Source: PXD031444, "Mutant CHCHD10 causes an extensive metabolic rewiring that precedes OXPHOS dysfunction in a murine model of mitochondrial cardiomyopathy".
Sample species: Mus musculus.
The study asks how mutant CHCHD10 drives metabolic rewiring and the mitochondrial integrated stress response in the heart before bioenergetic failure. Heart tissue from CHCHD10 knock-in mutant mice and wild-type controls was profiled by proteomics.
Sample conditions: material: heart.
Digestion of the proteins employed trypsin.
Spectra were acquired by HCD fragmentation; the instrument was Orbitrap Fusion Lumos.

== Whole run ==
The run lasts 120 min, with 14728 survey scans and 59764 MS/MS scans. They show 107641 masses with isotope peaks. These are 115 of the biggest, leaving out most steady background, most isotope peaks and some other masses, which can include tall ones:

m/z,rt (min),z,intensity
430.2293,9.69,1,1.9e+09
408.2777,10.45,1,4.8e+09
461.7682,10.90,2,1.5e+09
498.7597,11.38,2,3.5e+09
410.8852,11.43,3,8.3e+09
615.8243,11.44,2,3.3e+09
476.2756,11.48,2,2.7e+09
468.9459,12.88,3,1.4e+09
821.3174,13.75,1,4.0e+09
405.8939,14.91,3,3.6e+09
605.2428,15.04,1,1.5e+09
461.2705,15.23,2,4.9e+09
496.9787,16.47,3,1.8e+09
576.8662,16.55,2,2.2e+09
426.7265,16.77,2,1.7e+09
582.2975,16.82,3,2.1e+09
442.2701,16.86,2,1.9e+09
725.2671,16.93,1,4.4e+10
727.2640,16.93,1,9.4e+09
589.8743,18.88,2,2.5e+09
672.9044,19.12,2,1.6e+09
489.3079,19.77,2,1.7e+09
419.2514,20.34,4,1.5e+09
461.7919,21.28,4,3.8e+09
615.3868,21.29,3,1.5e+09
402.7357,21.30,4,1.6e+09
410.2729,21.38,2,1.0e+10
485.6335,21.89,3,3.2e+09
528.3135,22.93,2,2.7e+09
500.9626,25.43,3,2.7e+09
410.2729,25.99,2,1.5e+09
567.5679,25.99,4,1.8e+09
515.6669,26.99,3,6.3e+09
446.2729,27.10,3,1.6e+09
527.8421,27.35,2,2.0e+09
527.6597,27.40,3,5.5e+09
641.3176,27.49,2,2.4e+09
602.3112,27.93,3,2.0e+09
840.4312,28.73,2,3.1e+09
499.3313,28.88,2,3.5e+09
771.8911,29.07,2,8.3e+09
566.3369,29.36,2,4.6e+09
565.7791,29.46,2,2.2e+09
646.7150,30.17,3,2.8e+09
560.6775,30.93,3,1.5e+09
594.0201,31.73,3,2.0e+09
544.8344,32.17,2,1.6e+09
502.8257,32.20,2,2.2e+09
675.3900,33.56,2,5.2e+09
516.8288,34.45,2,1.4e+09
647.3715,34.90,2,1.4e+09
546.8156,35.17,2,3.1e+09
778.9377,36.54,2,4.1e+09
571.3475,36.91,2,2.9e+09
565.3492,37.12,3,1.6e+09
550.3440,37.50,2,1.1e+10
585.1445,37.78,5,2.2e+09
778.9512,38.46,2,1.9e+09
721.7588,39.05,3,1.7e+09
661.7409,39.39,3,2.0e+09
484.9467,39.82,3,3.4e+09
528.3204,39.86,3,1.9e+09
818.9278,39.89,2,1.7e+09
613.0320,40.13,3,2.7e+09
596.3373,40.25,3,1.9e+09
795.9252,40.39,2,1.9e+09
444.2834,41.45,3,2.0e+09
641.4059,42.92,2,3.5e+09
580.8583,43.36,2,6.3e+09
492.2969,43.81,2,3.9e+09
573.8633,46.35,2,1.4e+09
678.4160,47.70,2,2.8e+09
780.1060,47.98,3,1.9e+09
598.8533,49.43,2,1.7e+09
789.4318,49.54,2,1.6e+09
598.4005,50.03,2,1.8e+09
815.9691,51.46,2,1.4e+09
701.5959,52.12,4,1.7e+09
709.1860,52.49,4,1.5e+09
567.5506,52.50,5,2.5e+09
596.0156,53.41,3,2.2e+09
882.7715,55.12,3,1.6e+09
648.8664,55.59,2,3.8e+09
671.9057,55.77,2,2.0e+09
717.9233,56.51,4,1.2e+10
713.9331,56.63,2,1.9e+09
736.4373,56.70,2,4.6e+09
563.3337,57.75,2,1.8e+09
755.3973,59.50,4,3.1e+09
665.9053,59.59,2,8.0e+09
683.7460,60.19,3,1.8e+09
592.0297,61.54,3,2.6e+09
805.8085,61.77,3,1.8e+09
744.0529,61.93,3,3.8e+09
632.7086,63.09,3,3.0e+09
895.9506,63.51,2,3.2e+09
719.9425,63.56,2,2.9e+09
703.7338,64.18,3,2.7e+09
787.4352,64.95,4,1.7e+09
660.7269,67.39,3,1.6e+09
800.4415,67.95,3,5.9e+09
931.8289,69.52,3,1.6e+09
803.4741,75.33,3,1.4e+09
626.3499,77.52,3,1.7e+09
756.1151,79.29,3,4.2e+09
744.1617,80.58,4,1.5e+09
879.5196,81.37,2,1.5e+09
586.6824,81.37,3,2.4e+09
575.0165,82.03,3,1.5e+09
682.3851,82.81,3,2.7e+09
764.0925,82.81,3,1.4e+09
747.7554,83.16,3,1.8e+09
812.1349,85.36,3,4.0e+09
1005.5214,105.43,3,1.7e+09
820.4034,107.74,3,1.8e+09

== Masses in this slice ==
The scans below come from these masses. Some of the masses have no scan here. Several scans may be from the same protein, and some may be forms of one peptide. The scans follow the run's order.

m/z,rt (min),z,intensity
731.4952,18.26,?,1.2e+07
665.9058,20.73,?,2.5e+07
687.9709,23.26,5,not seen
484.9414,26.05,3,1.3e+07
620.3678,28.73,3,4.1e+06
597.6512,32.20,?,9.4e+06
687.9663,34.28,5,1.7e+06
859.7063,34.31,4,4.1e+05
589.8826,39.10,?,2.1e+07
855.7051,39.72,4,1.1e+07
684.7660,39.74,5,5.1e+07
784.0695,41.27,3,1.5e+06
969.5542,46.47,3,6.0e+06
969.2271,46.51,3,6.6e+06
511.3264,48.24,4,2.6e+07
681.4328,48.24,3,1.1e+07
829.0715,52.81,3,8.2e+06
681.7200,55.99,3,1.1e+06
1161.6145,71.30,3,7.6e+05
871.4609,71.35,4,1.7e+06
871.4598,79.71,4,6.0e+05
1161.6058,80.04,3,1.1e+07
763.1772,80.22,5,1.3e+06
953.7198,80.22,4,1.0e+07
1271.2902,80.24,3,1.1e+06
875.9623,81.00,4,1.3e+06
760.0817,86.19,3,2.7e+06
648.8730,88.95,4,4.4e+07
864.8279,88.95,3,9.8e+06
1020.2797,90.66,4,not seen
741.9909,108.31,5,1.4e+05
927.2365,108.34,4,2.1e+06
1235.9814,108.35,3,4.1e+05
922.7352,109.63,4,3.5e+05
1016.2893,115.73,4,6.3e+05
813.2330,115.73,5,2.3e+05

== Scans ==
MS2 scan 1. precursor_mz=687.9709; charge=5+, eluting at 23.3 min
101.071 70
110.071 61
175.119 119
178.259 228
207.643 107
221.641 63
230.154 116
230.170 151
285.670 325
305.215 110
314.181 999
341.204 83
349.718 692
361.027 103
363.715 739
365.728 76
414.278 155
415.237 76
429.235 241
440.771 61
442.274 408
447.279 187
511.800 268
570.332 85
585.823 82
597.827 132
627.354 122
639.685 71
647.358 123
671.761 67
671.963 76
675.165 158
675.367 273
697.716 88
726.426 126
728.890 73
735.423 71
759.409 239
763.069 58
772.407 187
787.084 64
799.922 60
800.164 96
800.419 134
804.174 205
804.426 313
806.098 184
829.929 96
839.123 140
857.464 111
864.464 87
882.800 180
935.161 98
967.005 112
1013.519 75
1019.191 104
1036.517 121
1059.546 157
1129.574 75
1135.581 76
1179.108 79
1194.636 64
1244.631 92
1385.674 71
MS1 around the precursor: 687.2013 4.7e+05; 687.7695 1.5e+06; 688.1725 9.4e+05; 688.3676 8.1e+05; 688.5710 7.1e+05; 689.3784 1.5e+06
ID: [TMTpro]-HQGVMVGM[Oxidation]GQK[TMTpro]DSYVGDEAQSK[TMTpro]R
Confidence in the match: very likely
Peak assignments: 314.181 is b3++; 363.715 is b4++; 442.274 is b1; 285.670 is b2++; 675.367 is precursor-CH4SO^5 M+1; 511.800 is y6++; 429.235 is b5++; 759.409 is y15+++; 447.279 is y5++; 772.407 is y11++; 675.165 is precursor-CH4SO^5; 414.278 is a1; 597.827 is y8++; 726.426 is b4; 647.358 is y9++; 627.354 is b3; 175.119 is y1; 857.464 is b5; 305.215 is tag ion; 697.716 is y13+++; 570.332 is b2; 728.890 is y10++; 101.071 is immonium Q; 1194.636 is y8; 221.641 is b1++; 110.071 is immonium H

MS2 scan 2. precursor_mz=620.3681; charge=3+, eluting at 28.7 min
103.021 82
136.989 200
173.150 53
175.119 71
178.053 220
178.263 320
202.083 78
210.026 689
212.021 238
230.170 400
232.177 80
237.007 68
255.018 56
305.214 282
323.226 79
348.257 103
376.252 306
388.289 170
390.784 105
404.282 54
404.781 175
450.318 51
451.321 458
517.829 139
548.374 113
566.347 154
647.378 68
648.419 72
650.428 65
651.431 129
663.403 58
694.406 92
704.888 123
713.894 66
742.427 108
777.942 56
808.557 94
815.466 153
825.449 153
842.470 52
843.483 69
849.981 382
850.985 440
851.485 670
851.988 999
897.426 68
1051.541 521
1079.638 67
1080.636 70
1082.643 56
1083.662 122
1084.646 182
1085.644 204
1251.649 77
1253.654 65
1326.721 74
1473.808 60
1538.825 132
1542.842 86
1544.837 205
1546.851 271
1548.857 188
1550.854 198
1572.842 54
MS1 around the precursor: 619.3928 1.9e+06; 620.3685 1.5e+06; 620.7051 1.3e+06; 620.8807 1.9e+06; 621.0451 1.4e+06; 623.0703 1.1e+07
ID: [TMTpro]-AK[TMTpro]PEMQDK[TMTpro]
Confidence in the match: near certain
Peak assignments: 1051.541 is y6; 451.321 is y1; 376.252 is b1; 305.214 is tag ion; 404.781 is b2++; 566.347 is y2; 825.449 is y4; 517.829 is b4++; 704.888 is b7++; 742.427 is y7++; 348.257 is a1; 808.557 is b2; 694.406 is y3; 647.378 is b6++

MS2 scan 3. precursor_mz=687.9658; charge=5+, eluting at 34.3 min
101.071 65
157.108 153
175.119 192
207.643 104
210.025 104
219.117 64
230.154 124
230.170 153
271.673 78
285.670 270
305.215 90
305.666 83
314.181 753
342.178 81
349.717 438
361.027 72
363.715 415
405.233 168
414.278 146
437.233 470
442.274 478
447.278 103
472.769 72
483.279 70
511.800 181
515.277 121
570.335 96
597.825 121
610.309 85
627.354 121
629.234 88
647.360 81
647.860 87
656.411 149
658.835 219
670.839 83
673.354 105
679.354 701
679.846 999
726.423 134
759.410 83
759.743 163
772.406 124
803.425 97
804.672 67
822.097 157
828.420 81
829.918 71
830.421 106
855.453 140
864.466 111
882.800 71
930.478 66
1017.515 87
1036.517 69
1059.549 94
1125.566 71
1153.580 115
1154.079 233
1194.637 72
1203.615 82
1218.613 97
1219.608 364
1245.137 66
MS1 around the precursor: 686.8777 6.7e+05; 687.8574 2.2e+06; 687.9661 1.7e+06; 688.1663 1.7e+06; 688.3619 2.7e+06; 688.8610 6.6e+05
Same precursor as scan 1, but 11 min later. A modification may sit on another residue here, which would move the fragments between the two sites. Recurring here: scan 1's y1, y5++, y6++, y8, y8++, y9++, y11++ and y15+++.
ID: [TMTpro]-HQGVM[Oxidation]VGMGQK[TMTpro]DSYVGDEAQSK[TMTpro]R
Confidence in the match: near certain
Peak assignments: 314.181 is b3++; 442.274 is b1; 437.233 is b5++; 363.715 is b4++; 285.670 is b2++; 175.119 is y1; 511.800 is y6++; 759.743 is y15+++ M+1; 822.097 is y17+++; 157.108 is y1-H2O; 414.278 is a1; 855.453 is b5-H2O; 726.423 is b4; 772.406 is y11++; 515.277 is b7++; 597.825 is y8++; 627.354 is b3; 830.421 is y12++ M+1; 447.278 is y5++; 570.335 is b2; 305.215 is tag ion; 647.860 is y9++ M+1; 759.410 is y15+++; 305.666 is b3-NH3++; 647.360 is y9++; 1194.637 is y8; 829.918 is y12++; 101.071 is immonium Q

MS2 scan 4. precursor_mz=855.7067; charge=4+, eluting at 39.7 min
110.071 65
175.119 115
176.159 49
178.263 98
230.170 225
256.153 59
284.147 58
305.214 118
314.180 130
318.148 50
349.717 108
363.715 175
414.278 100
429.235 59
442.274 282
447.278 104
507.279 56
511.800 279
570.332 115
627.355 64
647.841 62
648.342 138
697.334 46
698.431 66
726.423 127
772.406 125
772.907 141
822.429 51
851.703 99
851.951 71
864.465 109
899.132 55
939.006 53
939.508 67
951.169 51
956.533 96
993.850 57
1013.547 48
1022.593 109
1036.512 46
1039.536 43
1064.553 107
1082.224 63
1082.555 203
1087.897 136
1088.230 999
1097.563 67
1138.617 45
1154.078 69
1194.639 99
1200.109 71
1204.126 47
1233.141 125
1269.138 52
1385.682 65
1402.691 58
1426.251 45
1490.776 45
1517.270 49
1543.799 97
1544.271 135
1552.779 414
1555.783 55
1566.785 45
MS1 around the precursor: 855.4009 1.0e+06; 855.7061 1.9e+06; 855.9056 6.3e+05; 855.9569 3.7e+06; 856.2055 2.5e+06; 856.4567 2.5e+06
Compared with scan 3, the neutral mass is about 15.99 Da lighter. Recurring here: that scan's b3++, b4, b4++, y1, y5++, y6++, y8 and y11++. Moved by the same mass, divided by the ion's charge: scan 3's b5++ to 429.235, b7++ to 507.279.
ID: [TMTpro]-HQGVMVGMGQK[TMTpro]DSYVGDEAQSK[TMTpro]R
Confidence in the match: near certain
Peak assignments: 442.274 is b1; 511.800 is y6++; 363.715 is b4++; 772.907 is y11++ M+1; 314.180 is b3++; 726.423 is b4; 772.406 is y11++; 305.214 is tag ion; 570.332 is b2; 175.119 is y1; 1022.593 is y6; 447.278 is y5++; 414.278 is a1; 1194.639 is y8; 1543.799 is y11; 956.533 is b6; 939.508 is b6-NH3; 698.431 is a4; 110.071 is immonium H; 627.355 is b3; 429.235 is b5++; 507.279 is b7++; 939.006 is b12++; 1013.547 is b7; 1204.126 is y16++; 1138.617 is y15++

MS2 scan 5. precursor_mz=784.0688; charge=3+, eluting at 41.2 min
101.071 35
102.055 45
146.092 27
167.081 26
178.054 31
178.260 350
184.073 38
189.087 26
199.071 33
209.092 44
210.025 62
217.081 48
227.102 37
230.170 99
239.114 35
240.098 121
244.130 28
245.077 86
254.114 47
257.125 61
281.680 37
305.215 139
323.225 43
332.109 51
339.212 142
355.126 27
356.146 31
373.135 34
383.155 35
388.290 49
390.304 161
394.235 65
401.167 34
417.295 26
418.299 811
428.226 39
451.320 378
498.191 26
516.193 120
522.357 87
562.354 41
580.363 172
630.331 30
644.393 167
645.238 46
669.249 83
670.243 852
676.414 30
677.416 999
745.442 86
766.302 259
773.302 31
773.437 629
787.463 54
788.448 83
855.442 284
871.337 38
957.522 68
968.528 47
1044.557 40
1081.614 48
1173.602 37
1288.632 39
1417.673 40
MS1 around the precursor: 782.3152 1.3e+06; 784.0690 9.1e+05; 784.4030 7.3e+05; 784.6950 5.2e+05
ID: [TMTpro]-LPEEPSSEDEQQPEK[TMTpro]
Confidence in the match: near certain
Peak assignments: 677.416 is y3; 418.299 is b1; 773.437 is b4; 451.320 is y1; 580.363 is y2; 644.393 is b3; 390.304 is a1; 339.212 is y3++; 305.215 is tag ion; 516.193 is int. PSSED; 745.442 is a4; 245.077 is int. ED; 788.448 is y4-NH3; 957.522 is b6; 394.235 is y4-H2O++; 257.125 is int. QQ; 787.463 is y4-H2O; 332.109 is int. SED; 217.081 is int. SE; 645.238 is int. PSSEDE; 102.055 is immonium E; 209.092 is int. PE-H2O; 562.354 is y2-H2O; 1044.557 is b7; 1417.673 is b10; 1288.632 is b9; 227.102 is int. PE; 281.680 is y2-H2O++; 1173.602 is b8; 101.071 is immonium Q; 373.135 is int. DEQ; 401.167 is int. EPSS; 199.071 is int. SE-H2O; 356.146 is int. PEE; 355.126 is int. DEQ-H2O; 189.087 is int. SE-CO

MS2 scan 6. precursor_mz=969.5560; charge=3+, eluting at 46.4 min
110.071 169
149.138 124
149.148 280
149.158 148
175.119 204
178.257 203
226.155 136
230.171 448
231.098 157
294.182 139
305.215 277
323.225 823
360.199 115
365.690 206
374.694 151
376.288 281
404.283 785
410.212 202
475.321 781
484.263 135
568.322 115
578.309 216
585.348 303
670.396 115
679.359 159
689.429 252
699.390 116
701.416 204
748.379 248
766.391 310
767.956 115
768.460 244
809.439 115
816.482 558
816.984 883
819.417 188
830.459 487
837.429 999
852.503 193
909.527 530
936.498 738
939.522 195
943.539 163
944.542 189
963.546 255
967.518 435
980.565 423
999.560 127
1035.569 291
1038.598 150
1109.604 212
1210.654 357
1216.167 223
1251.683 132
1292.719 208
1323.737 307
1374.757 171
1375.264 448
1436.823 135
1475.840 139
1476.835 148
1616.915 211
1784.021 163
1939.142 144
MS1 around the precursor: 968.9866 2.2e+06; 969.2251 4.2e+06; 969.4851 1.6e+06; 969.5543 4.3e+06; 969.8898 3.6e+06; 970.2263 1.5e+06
ID: [TMTpro]-VAPEEHPTLLTEAPLNPK[TMTpro]ANR as its M+1 isotope
Confidence in the match: very likely
Peak assignments: 404.283 is b1; 475.321 is b2; 830.459 is b5; 967.518 is b6; 376.288 is a1; 305.215 is tag ion; 963.546 is precursor-NH3+++; 1216.167 is y19++; 175.119 is y1; 701.416 is b4; 939.522 is a6; 110.071 is immonium H; 1038.598 is y16++; 1939.142 is y15; 484.263 is b6++; 1251.683 is y20++; 360.199 is y3

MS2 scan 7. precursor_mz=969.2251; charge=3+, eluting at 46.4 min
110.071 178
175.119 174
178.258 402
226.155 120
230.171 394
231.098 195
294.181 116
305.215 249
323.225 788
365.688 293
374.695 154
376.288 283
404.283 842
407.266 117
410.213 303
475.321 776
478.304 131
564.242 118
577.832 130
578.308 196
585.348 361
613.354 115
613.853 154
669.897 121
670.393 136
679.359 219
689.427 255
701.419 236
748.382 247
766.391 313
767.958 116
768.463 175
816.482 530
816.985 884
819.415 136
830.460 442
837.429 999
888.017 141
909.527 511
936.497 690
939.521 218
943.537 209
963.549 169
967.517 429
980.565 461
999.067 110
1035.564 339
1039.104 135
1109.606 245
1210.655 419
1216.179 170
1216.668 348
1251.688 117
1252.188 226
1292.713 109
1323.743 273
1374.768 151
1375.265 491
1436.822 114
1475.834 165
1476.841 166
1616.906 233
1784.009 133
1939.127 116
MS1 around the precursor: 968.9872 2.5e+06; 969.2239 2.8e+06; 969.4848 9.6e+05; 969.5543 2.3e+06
ID: [TMTpro]-VAPEEHPTLLTEAPLNPK[TMTpro]ANR
Confidence in the match: very likely
Peak assignments: 404.283 is b1; 475.321 is b2; 830.460 is b5; 967.517 is b6; 376.288 is a1; 305.215 is tag ion; 701.419 is b4; 1252.188 is y20++ M+1; 939.521 is a6; 110.071 is immonium H; 175.119 is y1; 1216.179 is y19++; 963.549 is precursor-NH3+++; 1251.688 is y20++; 1939.127 is y15
Likely interfering peptide: [TMTpro]-GSETSAVVTEEDDDDEDAAPPVIAPRPDHTK[TMTpro], charge 4, m/z 968.73; its peaks: 578.308 is b3; 679.359 is b4; 689.427 is y3; 766.391 is b5; 837.429 is b6; 936.497 is b7; 1035.564 is b8

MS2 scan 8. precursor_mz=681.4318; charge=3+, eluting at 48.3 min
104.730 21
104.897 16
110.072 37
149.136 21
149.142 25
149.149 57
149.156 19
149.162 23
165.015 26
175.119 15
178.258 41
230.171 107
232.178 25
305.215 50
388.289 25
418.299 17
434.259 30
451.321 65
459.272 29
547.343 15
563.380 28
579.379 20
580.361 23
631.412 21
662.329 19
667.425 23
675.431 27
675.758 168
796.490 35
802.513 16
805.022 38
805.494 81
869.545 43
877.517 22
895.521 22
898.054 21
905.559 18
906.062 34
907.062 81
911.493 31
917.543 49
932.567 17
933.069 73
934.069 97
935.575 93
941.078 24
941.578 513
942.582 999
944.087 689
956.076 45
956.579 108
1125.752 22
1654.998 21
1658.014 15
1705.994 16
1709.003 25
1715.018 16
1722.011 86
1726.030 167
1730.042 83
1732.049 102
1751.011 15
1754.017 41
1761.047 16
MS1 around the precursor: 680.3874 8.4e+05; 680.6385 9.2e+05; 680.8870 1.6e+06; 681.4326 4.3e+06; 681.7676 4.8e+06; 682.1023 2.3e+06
ID: [TMTpro]-EIVRDIK[TMTpro]EK[TMTpro]
Confidence in the match: very likely
Peak assignments: 675.758 is precursor-NH3+++; 451.321 is y1; 305.215 is tag ion; 917.543 is b5; 805.022 is y8++; 796.490 is b8++; 434.259 is b1; 459.272 is b5++; 563.380 is y4++; 675.431 is precursor-H2O+++; 580.361 is y2; 1125.752 is y4; 802.513 is b4; 547.343 is b2

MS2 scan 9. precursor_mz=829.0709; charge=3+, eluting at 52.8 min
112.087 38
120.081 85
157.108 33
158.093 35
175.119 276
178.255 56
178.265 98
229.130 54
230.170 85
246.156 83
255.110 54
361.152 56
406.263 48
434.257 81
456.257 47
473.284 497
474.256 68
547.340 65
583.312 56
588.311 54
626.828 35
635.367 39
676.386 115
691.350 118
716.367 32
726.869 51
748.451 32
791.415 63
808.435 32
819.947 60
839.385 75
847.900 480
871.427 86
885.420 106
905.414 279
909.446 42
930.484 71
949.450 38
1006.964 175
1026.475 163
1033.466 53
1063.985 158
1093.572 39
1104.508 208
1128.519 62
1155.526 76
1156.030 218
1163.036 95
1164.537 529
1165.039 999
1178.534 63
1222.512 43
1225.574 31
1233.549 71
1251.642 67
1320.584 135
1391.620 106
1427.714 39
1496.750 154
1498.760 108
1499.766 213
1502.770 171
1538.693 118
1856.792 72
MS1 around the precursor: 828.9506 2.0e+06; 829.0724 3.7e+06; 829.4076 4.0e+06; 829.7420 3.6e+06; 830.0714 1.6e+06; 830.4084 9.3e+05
ID: unknown
Seems to contain ions of: [TMTpro]-TSAALSTMGSAISR, charge 2, m/z 828.95; its peaks: 175.119 is y1; 635.367 is b4; 748.451 is b5; 909.446 is y9; 1093.572 is y11; 1251.642 is y13

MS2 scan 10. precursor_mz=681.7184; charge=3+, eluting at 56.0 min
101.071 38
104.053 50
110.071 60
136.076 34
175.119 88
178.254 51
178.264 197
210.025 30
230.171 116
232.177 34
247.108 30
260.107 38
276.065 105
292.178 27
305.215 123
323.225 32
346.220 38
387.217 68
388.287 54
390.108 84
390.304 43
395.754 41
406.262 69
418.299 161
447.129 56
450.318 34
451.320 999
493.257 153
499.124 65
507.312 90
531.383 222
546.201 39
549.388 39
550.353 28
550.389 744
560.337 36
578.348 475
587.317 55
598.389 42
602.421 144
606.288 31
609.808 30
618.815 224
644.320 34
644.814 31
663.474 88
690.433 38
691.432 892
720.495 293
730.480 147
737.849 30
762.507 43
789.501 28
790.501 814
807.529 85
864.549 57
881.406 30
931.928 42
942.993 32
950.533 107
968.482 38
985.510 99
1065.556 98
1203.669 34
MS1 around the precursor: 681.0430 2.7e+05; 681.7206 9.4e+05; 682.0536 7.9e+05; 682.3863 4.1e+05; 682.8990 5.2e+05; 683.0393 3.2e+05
ID: [TMTpro]-TTALVC[Carbamidomethyl]DNGSGLVK[TMTpro]
Confidence in the match: near certain
Peak assignments: 451.320 is y1; 691.432 is b4; 790.501 is b5; 550.389 is y2; 578.348 is b3; 720.495 is y4; 618.815 is y9-NH3++; 305.215 is tag ion; 950.533 is b6; 276.065 is int. C[Carbamidomethyl]D; 1065.556 is b7; 507.312 is b2; 663.474 is y3; 807.529 is y5; 390.108 is int. C[Carbamidomethyl]DN; 406.262 is b1; 864.549 is y6; 447.129 is int. C[Carbamidomethyl]DNG; 762.507 is a5; 395.754 is y5-NH3++; 260.107 is int. VC[Carbamidomethyl]; 560.337 is b3-H2O; 550.353 is a3

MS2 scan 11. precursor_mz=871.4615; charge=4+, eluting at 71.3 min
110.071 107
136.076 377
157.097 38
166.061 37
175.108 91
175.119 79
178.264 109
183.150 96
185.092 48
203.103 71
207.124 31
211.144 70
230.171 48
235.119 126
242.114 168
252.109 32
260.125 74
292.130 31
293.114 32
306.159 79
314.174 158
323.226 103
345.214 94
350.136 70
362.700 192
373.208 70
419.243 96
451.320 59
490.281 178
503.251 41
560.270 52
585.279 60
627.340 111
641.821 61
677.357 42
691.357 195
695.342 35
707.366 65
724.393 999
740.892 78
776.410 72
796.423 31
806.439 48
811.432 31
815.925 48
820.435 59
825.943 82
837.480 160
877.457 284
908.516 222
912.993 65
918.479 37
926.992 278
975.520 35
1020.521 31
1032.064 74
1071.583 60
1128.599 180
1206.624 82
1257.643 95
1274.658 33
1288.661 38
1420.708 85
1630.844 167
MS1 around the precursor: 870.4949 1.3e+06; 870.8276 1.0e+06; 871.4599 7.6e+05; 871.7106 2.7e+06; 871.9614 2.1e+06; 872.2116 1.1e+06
ID: [TMTpro]-TTGIVLD[Dehydrated]SGDGVTHNVPIYEGYALPHAIMR
Confidence in the match: long shot
Alternative assignments: [TMTpro]-TTGIVLDSGD[Dehydrated]GVTHNVPIYEGYALPHAIMR (long shot); [TMTpro]-TTGIVLDS[Dehydrated]GDGVTHNVPIYEGYALPHAIMR (long shot); [TMTpro]-T[Dehydrated]TGIVLDSGDGVTHNVPIYEGYALPHAIMR (long shot)
Peak assignments (first sequence): 724.393 is y6; 136.076 is immonium Y; 877.457 is b15++; 926.992 is b16++; 908.516 is y8; 362.700 is y6++; 1128.599 is y10; 490.281 is y4; 1630.844 is y14; 837.480 is y7; 314.174 is y5++; 235.119 is int. PH; 627.340 is y5; 110.071 is immonium H; 183.150 is int. PI-CO; 419.243 is y3; 1257.643 is y11; 1420.708 is y12; 1206.624 is b21++; 175.119 is y1; 306.159 is y2; 1032.064 is b18++; 211.144 is int. PI; 350.136 is int. YEG; 707.366 is y6-NH3; 1071.583 is y9; 820.435 is b14++; 560.270 is int. PIYEG; 815.925 is y14++; 503.251 is int. PIYE; 157.097 is int. GV; 918.479 is b16-NH3++; 975.520 is b17++; 252.109 is int. HN; 293.114 is int. YE; 292.130 is int. GYA; 207.124 is int. PH-CO; 811.432 is b14-H2O++

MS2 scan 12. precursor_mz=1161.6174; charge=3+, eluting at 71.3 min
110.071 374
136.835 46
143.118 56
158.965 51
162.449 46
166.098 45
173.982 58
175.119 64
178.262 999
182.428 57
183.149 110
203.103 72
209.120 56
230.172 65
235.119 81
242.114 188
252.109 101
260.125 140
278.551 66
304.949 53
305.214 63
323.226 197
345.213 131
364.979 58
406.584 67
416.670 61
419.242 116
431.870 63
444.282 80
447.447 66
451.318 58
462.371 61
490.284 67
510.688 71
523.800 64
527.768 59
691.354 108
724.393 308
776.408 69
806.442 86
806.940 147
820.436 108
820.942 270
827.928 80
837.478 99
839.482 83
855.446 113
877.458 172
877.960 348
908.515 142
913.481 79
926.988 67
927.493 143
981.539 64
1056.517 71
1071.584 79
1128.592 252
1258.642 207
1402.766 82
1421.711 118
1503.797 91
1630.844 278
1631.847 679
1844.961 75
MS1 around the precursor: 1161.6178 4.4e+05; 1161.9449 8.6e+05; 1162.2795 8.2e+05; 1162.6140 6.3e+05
ID: [TMTpro]-TTGIVLD[Dehydrated]SGDGVTHNVPIYEGYALPHAIMR
Confidence in the match: long shot
Alternative assignments: [TMTpro]-TTGIVLDSGD[Dehydrated]GVTHNVPIYEGYALPHAIMR (long shot); [TMTpro]-TTGIVLDS[Dehydrated]GDGVTHNVPIYEGYALPHAIMR (long shot); [TMTpro]-T[Dehydrated]TGIVLDSGDGVTHNVPIYEGYALPHAIMR (long shot)
Peak assignments (first sequence): 110.071 is immonium H; 877.960 is b15++ M+1; 724.393 is y6; 1630.844 is y14; 1128.592 is y10; 877.458 is b15++; 927.493 is b16++ M+1; 908.515 is y8; 419.242 is y3; 820.436 is b14++; 837.478 is y7; 913.481 is y16-H2O++; 1071.584 is y9; 926.988 is b16++; 490.284 is y4; 175.119 is y1; 305.214 is tag ion

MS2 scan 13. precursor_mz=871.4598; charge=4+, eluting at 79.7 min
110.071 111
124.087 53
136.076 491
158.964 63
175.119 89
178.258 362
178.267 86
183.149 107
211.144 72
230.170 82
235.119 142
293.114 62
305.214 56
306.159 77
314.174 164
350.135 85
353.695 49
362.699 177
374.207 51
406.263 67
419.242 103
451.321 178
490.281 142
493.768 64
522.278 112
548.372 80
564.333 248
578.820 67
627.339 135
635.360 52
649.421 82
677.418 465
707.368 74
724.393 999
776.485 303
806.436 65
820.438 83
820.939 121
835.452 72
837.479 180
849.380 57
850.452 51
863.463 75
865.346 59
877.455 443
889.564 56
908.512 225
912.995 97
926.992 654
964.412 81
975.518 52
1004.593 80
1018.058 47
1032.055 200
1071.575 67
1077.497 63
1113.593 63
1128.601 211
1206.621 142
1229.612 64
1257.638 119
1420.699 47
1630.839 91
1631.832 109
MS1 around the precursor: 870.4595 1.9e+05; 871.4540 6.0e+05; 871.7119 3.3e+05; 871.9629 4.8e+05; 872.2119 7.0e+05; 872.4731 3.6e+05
ID: [TMTpro]-TTGIVLDSGD[Dehydrated]GVTHNVPIYEGYALPHAIMR
Confidence in the match: toss-up
Alternative assignments: [TMTpro]-TTGIVLDS[Dehydrated]GDGVTHNVPIYEGYALPHAIMR (long shot); [TMTpro]-TTGIVLDSGDGVT[Dehydrated]HNVPIYEGYALPHAIMR (long shot)
Peak assignments (first sequence): 724.393 is y6; 926.992 is b16++; 136.076 is immonium Y; 677.418 is b4; 877.455 is b15++; 776.485 is b5; 564.333 is b3; 908.512 is y8; 1128.601 is y10; 1032.055 is b18++; 837.479 is y7; 362.699 is y6++; 314.174 is y5++; 1206.621 is b21++; 490.281 is y4; 235.119 is int. PH; 627.339 is y5; 820.939 is b14++ M+1; 1257.638 is y11; 110.071 is immonium H; 1631.832 is y14 M+1; 183.149 is int. PI-CO; 419.242 is y3; 1630.839 is y14; 175.119 is y1; 350.135 is int. YEG; 820.438 is b14++; 649.421 is a4; 1004.593 is b7; 306.159 is y2; 707.368 is y6-NH3; 211.144 is int. PI; 1071.575 is y9; 406.263 is b1; 1113.593 is b19++; 293.114 is int. YE; 889.564 is b6; 305.214 is tag ion; 975.518 is b17++; 374.207 is int. PIY; 1420.699 is y12

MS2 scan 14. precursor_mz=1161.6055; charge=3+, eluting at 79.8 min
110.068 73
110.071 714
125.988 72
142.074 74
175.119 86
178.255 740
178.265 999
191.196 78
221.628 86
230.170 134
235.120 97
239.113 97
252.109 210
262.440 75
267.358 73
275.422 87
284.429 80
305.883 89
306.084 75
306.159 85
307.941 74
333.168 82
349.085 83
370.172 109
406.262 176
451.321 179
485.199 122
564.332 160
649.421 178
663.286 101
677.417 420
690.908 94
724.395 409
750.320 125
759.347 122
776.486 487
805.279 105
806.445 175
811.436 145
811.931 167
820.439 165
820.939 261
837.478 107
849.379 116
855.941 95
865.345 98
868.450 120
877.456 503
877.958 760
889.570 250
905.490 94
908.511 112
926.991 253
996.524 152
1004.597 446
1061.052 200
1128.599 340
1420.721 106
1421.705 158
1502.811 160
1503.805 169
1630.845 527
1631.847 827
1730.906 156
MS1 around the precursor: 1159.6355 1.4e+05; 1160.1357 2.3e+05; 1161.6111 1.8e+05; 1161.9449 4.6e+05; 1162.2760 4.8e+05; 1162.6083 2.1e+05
ID: [TMTpro]-TTGIVLDSGD[Dehydrated]GVTHNVPIYEGYALPHAIMR
Confidence in the match: toss-up
Alternative assignments: [TMTpro]-TTGIVLDS[Dehydrated]GDGVTHNVPIYEGYALPHAIMR (long shot); [TMTpro]-TTGIVLDSGDGVT[Dehydrated]HNVPIYEGYALPHAIMR (long shot)
Peak assignments (first sequence): 1631.847 is y14 M+1; 877.958 is b15++ M+1; 110.071 is immonium H; 1630.845 is y14; 877.456 is b15++; 776.486 is b5; 1004.597 is b7; 677.417 is b4; 724.395 is y6; 1128.599 is y10; 820.939 is b14++ M+1; 926.991 is b16++; 889.570 is b6; 252.109 is int. HN; 649.421 is a4; 406.262 is b1; 1503.805 is b13 M+1; 811.931 is b14-H2O++ M+1; 820.439 is b14++; 564.332 is b3; 1502.811 is b13; 811.436 is b14-H2O++; 868.450 is b15-H2O++; 908.511 is y8; 837.478 is y7; 239.113 is int. TH; 235.120 is int. PH; 175.119 is y1; 306.159 is y2

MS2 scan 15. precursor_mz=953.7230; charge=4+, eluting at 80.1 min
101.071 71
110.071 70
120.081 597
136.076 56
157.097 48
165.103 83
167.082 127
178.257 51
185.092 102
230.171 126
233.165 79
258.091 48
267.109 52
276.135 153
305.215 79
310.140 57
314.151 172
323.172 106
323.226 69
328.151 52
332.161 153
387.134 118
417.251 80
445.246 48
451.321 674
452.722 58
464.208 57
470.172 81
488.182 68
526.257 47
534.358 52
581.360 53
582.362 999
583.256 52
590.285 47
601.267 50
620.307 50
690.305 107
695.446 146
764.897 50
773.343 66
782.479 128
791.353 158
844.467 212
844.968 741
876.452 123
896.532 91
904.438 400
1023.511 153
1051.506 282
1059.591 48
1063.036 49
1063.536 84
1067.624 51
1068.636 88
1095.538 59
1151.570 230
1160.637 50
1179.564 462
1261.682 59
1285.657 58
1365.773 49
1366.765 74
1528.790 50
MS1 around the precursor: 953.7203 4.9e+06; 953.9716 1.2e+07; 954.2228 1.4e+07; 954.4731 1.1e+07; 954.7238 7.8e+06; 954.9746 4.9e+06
ID: FRC[Carbamidomethyl]PETLFQPSFIGM[Oxidation]ESAGIHETTYNSIMK[TMTpro]
Confidence in the match: likely
Alternative assignments: FRC[Carbamidomethyl]PETLFQPSFIGMESAGIH[Oxidation]ETTYNSIMK[TMTpro] (long shot)
Peak assignments (first sequence): 582.362 is y2; 451.321 is y1; 120.081 is immonium F; 1179.564 is b9; 904.438 is b7; 1051.506 is b8; 1151.570 is y18++; 314.151 is int. PSF-H2O; 791.353 is b6; 276.135 is int. FQ; 1023.511 is a8; 332.161 is int. PSF; 695.446 is y3; 782.479 is y4; 167.082 is int. PS-H2O; 876.452 is y13-NH3++; 387.134 is int. C[Carbamidomethyl]PE; 690.305 is b5; 185.092 is int. PS; 305.215 is tag ion; 101.071 is immonium Q; 110.071 is immonium H; 488.182 is int. C[Carbamidomethyl]PET; 773.343 is b6-H2O; 1261.682 is y8; 452.722 is b7++; 310.140 is int. PET-H2O; 464.208 is b3; 136.076 is immonium Y; 328.151 is int. PET; 267.109 is int. HE; 1160.637 is y7; 445.246 is int. PSFI; 1059.591 is y6; 157.097 is int. PS-CO; 258.091 is int. C[Carbamidomethyl]P; 590.285 is b9++; 526.257 is b8++

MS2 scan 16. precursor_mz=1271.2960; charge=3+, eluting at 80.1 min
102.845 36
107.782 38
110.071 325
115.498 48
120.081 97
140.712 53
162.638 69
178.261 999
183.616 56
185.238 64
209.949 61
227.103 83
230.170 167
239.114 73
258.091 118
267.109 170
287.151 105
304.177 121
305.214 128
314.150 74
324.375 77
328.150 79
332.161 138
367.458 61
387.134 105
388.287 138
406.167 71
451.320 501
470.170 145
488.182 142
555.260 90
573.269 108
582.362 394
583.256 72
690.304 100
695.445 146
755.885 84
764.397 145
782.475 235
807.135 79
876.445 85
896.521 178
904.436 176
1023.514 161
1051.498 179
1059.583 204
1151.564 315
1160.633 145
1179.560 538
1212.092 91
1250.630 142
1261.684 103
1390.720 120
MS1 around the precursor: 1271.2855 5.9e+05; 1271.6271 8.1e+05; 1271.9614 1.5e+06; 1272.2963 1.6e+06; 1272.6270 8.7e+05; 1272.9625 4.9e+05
ID: FRC[Carbamidomethyl]PETLFQPSFIGM[Oxidation]ESAGIHETTYNSIMK[TMTpro]
Confidence in the match: very likely
Peak assignments: 1179.560 is b9; 451.320 is y1; 582.362 is y2; 110.071 is immonium H; 1151.564 is y18++; 782.475 is y4; 1059.583 is y6; 1051.498 is b8; 896.521 is y5; 904.436 is b7; 267.109 is int. HE; 1023.514 is a8; 695.445 is y3; 764.397 is y10++; 1160.633 is y7; 488.182 is int. C[Carbamidomethyl]PET; 332.161 is int. PSF; 305.214 is tag ion; 304.177 is b2; 1390.720 is y9; 258.091 is int. C[Carbamidomethyl]P; 387.134 is int. C[Carbamidomethyl]PE; 287.151 is b2-NH3; 1261.684 is y8; 690.304 is b5; 120.081 is immonium F; 876.445 is y13-NH3++; 755.885 is y10-NH3++; 227.103 is int. PE; 328.150 is int. PET; 314.150 is int. PSF-H2O; 239.114 is int. HE-CO

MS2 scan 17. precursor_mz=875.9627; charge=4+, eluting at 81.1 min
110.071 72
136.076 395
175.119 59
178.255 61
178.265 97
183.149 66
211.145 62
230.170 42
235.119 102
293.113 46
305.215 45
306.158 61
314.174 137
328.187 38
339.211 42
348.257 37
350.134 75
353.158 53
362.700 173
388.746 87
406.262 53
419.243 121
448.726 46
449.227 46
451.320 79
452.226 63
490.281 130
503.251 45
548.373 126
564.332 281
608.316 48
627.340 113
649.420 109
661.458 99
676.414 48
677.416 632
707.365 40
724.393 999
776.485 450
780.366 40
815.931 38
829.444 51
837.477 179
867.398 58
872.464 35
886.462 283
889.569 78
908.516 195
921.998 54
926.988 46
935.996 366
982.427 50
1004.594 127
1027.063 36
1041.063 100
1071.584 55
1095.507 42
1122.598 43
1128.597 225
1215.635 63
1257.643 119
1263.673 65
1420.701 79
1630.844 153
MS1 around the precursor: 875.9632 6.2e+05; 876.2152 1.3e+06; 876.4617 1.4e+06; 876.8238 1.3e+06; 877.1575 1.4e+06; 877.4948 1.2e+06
ID: [TMTpro]-TTGIVLDSGDGVTHNVPIYEGYALPHAIMR
Confidence in the match: near certain
Peak assignments: 724.393 is y6; 677.416 is b4; 776.485 is b5; 136.076 is immonium Y; 935.996 is b16++; 886.462 is b15++; 564.332 is b3; 1128.597 is y10; 908.516 is y8; 837.477 is y7; 362.700 is y6++; 1630.844 is y14; 314.174 is y5++; 490.281 is y4; 1004.594 is b7; 419.243 is y3; 1257.643 is y11; 627.340 is y5; 649.420 is a4; 235.119 is int. PH; 1041.063 is b18++; 1420.701 is y12; 889.569 is b6; 350.134 is int. YEG; 110.071 is immonium H; 183.149 is int. PI-CO; 1263.673 is b10; 452.226 is int. VTHN; 1215.635 is b21++; 211.145 is int. PI; 306.158 is y2; 175.119 is y1; 1071.584 is y9; 353.158 is int. THN; 406.262 is b1; 829.444 is b14++; 926.988 is b16-H2O++; 293.113 is int. YE; 503.251 is int. PIYE; 305.215 is tag ion; 1122.598 is b19++; 707.365 is y6-NH3; 328.187 is int. VLD; 815.931 is y14++

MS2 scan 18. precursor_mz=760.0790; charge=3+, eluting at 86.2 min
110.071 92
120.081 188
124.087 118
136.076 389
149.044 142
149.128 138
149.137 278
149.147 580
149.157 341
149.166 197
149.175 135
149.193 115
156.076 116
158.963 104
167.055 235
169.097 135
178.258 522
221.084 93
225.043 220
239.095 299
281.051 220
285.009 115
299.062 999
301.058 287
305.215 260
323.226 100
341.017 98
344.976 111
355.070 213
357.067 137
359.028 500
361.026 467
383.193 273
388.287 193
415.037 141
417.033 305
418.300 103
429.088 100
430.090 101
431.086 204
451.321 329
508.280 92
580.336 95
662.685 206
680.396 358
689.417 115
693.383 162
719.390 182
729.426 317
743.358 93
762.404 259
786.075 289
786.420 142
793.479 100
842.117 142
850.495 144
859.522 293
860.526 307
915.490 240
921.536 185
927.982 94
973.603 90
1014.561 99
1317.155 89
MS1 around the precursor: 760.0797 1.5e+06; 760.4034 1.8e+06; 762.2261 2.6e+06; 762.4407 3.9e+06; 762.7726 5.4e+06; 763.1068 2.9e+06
ID: unassigned

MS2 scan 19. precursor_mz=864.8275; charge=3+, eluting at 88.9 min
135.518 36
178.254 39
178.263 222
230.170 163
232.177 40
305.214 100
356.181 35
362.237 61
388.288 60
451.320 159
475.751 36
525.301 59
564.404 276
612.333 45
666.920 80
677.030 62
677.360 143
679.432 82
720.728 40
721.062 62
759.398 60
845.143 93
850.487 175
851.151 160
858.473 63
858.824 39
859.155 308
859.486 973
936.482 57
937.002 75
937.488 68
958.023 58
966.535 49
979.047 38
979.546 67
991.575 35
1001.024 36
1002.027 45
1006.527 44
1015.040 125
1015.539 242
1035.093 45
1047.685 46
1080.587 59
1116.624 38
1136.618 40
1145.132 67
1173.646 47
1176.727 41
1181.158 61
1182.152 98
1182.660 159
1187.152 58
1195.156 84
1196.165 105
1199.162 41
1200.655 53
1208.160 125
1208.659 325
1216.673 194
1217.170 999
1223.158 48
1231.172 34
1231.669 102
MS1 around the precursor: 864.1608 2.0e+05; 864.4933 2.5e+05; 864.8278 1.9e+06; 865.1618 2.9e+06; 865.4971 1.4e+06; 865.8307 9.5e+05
ID: [TMTpro]-GYSFVTTAEREIVRDIK[TMTpro]
Confidence in the match: near certain
Peak assignments: 859.486 is y12-NH3++; 859.155 is precursor-NH3+++; 564.404 is y2; 1015.539 is b15++ M+1; 451.320 is y1; 1015.040 is b15++; 305.214 is tag ion; 679.432 is y3; 666.920 is y8++; 858.473 is b5; 362.237 is b1; 759.398 is b4; 525.301 is b2; 1047.685 is y6; 612.333 is b3; 1006.527 is b15-NH3++; 1176.727 is y7; 858.824 is precursor-H2O+++

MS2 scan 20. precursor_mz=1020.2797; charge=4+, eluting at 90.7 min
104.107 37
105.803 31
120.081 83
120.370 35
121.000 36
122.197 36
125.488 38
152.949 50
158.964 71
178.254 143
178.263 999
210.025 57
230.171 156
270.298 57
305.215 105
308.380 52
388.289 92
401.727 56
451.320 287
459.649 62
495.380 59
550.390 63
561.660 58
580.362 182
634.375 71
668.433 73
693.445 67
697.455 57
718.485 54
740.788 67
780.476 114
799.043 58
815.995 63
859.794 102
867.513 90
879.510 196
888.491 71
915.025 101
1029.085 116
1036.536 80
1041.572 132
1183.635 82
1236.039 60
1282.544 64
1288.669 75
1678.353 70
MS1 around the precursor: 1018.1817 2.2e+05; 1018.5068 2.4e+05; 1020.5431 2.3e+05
ID: DIK[TMTpro]EK[TMTpro]LC[Carbamidomethyl]YVALDFENEM[Oxidation]ATAASSSSLEK[TMTpro]
Confidence in the match: very likely
Peak assignments: 451.320 is y1; 879.510 is b9++; 580.362 is y2; 1041.572 is y7; 1029.085 is b12++; 780.476 is y4; 305.215 is tag ion; 915.025 is b10++; 867.513 is y5; 120.081 is immonium F; 1183.635 is y9; 1288.669 is b16++; 668.433 is b6++; 693.445 is y3

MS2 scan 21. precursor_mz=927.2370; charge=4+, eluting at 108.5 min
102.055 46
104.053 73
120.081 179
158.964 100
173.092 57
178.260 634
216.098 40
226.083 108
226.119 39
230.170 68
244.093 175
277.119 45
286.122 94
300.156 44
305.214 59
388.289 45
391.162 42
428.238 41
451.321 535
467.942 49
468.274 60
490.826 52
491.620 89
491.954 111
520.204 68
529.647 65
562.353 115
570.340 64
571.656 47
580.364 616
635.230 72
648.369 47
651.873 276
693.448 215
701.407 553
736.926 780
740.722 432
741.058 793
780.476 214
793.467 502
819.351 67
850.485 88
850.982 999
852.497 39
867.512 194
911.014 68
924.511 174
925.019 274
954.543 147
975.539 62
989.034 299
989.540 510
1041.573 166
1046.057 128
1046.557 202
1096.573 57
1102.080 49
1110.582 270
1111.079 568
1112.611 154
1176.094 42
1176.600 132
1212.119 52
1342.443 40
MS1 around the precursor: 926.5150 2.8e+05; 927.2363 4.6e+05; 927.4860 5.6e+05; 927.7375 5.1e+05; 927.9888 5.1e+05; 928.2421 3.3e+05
Against scan 20, this peptide measures about 372.17 Da lighter. Shared peaks include that scan's y1, y2, y3, y4, y5 and y7.
ID: [TMTpro]-EK[TMTpro]LC[Carbamidomethyl]YVALDFENEMATAASSSSLEK[TMTpro]
Confidence in the match: near certain
Peak assignments: 850.982 is b9++; 736.926 is b7++; 580.364 is y2; 1111.079 is b13++ M+1; 701.407 is b6++; 451.321 is y1; 989.540 is b11++ M+1; 793.467 is b8++; 989.034 is b11++; 651.873 is b5++; 925.019 is b10++ M+1; 1110.582 is b13++; 693.448 is y3; 780.476 is y4; 1046.557 is b12++ M+1; 867.512 is y5; 120.081 is immonium F; 244.093 is int. EN; 924.511 is b10++; 1041.573 is y7; 1112.611 is y8; 954.543 is y6; 1046.057 is b12++; 562.353 is y2-H2O; 226.083 is int. EN-H2O; 850.485 is y5-NH3; 104.053 is immonium M; 520.204 is int. FENE; 570.340 is b4++; 305.214 is tag ion; 173.092 is int. AT; 102.055 is immonium E; 277.119 is int. FE; 300.156 is int. ALD; 1176.094 is b14++; 391.162 is int. FEN; 216.098 is int. EN-CO

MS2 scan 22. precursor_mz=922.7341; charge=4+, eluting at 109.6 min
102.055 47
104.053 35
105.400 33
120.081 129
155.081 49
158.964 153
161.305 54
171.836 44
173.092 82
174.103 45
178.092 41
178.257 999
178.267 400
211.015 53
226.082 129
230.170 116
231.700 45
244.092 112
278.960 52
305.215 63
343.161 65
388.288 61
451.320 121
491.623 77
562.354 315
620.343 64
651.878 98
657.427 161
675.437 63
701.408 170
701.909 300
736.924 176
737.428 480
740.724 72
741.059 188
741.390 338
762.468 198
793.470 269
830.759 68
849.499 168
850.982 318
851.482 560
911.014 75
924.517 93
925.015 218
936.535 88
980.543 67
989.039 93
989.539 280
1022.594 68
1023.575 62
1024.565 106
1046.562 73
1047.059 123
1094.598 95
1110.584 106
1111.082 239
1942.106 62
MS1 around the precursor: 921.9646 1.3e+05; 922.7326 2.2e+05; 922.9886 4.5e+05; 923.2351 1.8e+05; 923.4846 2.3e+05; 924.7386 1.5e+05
Compared with scan 21, this peptide measures about 18.01 Da lighter. Recurring here: scan 21's b6++, b7++, b8++, b9++, b10++, b11++, b13++ and y1. Shifted by that mass: that scan's y2 to 562.354, y3 to 675.437, y4 to 762.468, y5 to 849.499, y6 to 936.535.
ID: [TMTpro]-EK[TMTpro]LC[Carbamidomethyl]YVALDFENEMATAASSSSLE[Dehydrated]K[TMTpro]
Confidence in the match: very likely
Peak assignments: 851.482 is b9++ M+1; 850.982 is b9++; 562.354 is y2; 793.470 is b8++; 1111.082 is b13++ M+1; 762.468 is y4; 736.924 is b7++; 701.408 is b6++; 849.499 is y5; 657.427 is y3-H2O; 120.081 is immonium F; 451.320 is y1; 1110.584 is b13++; 651.878 is b5++; 1094.598 is y8; 924.517 is b10++; 989.039 is b11++; 936.535 is y6; 675.437 is y3; 305.215 is tag ion; 1023.575 is y7; 102.055 is immonium E; 104.053 is immonium M

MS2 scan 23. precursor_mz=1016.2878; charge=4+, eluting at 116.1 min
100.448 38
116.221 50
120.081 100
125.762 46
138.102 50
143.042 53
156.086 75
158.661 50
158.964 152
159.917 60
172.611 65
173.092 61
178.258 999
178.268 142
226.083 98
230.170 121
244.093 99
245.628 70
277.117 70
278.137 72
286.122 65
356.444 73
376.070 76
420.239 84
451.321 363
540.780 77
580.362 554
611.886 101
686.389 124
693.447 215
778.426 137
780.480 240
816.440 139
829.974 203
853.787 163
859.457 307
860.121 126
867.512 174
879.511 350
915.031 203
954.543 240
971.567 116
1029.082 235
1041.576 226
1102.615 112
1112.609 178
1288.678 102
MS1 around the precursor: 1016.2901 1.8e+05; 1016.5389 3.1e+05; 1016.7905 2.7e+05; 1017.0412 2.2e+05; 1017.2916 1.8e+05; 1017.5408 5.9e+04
Relative to scan 20, the neutral mass is about 15.97 Da lighter. Recurring here: that scan's b12++, b16++, y1, y2, y3, y4, y5 and y7.
ID: DIK[TMTpro]EK[TMTpro]LC[Carbamidomethyl]YVALDFENEMATAASSSSLEK[TMTpro]
Confidence in the match: near certain
Peak assignments: 580.362 is y2; 451.321 is y1; 879.511 is b9++; 859.457 is b16+++; 954.543 is y6; 780.480 is y4; 1029.082 is b12++; 1041.576 is y7; 693.447 is y3; 829.974 is b8++; 915.031 is b10++; 1112.609 is y8; 867.512 is y5; 816.440 is b15+++; 778.426 is b14+++; 686.389 is b12+++; 971.567 is b11++; 1102.615 is b13++; 1288.678 is b16++; 611.886 is b5++; 120.081 is immonium F; 244.093 is int. EN; 226.083 is int. EN-H2O; 277.117 is int. FE; 173.092 is int. AT

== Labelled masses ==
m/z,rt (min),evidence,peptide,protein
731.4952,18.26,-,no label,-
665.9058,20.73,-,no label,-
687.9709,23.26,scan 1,[TMTpro]-HQGVMVGM[Oxidation]GQK[TMTpro]DSYVGDEAQSK[TMTpro]R,Actc1 (or a close relative)
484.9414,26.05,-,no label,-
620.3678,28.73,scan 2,[TMTpro]-AK[TMTpro]PEMQDK[TMTpro],Itsn1
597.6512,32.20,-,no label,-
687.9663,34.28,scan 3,[TMTpro]-HQGVM[Oxidation]VGMGQK[TMTpro]DSYVGDEAQSK[TMTpro]R,Actc1 (or a close relative)
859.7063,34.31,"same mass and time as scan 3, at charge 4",[TMTpro]-HQGVM[Oxidation]VGMGQK[TMTpro]DSYVGDEAQSK[TMTpro]R,Actc1 (or a close relative)
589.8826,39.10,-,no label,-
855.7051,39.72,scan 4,[TMTpro]-HQGVMVGMGQK[TMTpro]DSYVGDEAQSK[TMTpro]R,Actc1 (or a close relative)
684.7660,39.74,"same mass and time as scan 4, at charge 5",[TMTpro]-HQGVMVGMGQK[TMTpro]DSYVGDEAQSK[TMTpro]R,Actc1 (or a close relative)
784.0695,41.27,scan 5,[TMTpro]-LPEEPSSEDEQQPEK[TMTpro],Itsn1
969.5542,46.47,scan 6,[TMTpro]-VAPEEHPTLLTEAPLNPK[TMTpro]ANR as its M+1 isotope,Actc1 (or a close relative)
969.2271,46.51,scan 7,[TMTpro]-VAPEEHPTLLTEAPLNPK[TMTpro]ANR,Actc1 (or a close relative)
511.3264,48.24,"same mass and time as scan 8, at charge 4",[TMTpro]-EIVRDIK[TMTpro]EK[TMTpro],Actc1 (or a close relative)
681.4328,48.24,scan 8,[TMTpro]-EIVRDIK[TMTpro]EK[TMTpro],Actc1 (or a close relative)
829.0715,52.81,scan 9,no label,-
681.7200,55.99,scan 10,[TMTpro]-TTALVC[Carbamidomethyl]DNGSGLVK[TMTpro],Actc1 (or a close relative)
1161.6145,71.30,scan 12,[TMTpro]-TTGIVLD[Dehydrated]SGDGVTHNVPIYEGYALPHAIMR (only a guess),"Actc1 (or a close relative), if the peptide is right"
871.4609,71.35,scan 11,[TMTpro]-TTGIVLD[Dehydrated]SGDGVTHNVPIYEGYALPHAIMR (only a guess),"Actc1 (or a close relative), if the peptide is right"
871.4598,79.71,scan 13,[TMTpro]-TTGIVLDSGD[Dehydrated]GVTHNVPIYEGYALPHAIMR (site uncertain),Actc1 (or a close relative)
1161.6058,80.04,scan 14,[TMTpro]-TTGIVLDSGD[Dehydrated]GVTHNVPIYEGYALPHAIMR (site uncertain),Actc1 (or a close relative)
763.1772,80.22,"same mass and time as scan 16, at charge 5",FRC[Carbamidomethyl]PETLFQPSFIGM[Oxidation]ESAGIHETTYNSIMK[TMTpro],Actc1 (or a close relative)
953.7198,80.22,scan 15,FRC[Carbamidomethyl]PETLFQPSFIGM[Oxidation]ESAGIHETTYNSIMK[TMTpro] (site uncertain),Actc1 (or a close relative)
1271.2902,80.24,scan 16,FRC[Carbamidomethyl]PETLFQPSFIGM[Oxidation]ESAGIHETTYNSIMK[TMTpro],Actc1 (or a close relative)
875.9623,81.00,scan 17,[TMTpro]-TTGIVLDSGDGVTHNVPIYEGYALPHAIMR,Actc1 (or a close relative)
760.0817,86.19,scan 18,no label,-
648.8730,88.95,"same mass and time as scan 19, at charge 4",[TMTpro]-GYSFVTTAEREIVRDIK[TMTpro],Actc1 (or a close relative)
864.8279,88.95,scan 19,[TMTpro]-GYSFVTTAEREIVRDIK[TMTpro],Actc1 (or a close relative)
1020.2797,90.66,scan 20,DIK[TMTpro]EK[TMTpro]LC[Carbamidomethyl]YVALDFENEM[Oxidation]ATAASSSSLEK[TMTpro],Actc1 (or a close relative)
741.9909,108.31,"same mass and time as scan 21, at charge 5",[TMTpro]-EK[TMTpro]LC[Carbamidomethyl]YVALDFENEMATAASSSSLEK[TMTpro],Actc1 (or a close relative)
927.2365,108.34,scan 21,[TMTpro]-EK[TMTpro]LC[Carbamidomethyl]YVALDFENEMATAASSSSLEK[TMTpro],Actc1 (or a close relative)
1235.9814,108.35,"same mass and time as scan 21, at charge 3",[TMTpro]-EK[TMTpro]LC[Carbamidomethyl]YVALDFENEMATAASSSSLEK[TMTpro],Actc1 (or a close relative)
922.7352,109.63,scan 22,[TMTpro]-EK[TMTpro]LC[Carbamidomethyl]YVALDFENEMATAASSSSLE[Dehydrated]K[TMTpro],Actc1 (or a close relative)
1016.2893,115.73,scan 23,DIK[TMTpro]EK[TMTpro]LC[Carbamidomethyl]YVALDFENEMATAASSSSLEK[TMTpro],Actc1 (or a close relative)
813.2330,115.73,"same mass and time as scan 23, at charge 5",DIK[TMTpro]EK[TMTpro]LC[Carbamidomethyl]YVALDFENEMATAASSSSLEK[TMTpro],Actc1 (or a close relative)

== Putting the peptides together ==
- Scans 1, 3, 4, 6, 7, 8, 10, 13, 14, 15, 16, 17, 19, 20, 21, 22 and 23: 9 peptides of Actin, alpha cardiac muscle 1 (Actc1, P68033). These scans cover residues 7-20, 42-64, 98-118, 150-179, 199-240 and 257-286 of its 377 residues. Each could also come from a close relative. Scans 11 and 12 may belong here too.
- Scans 2 and 5: 2 peptides of Intersectin-1 (Itsn1, Q9Z0R4). These scans cover residues 329-343 and 695-702 of its 1714 residues.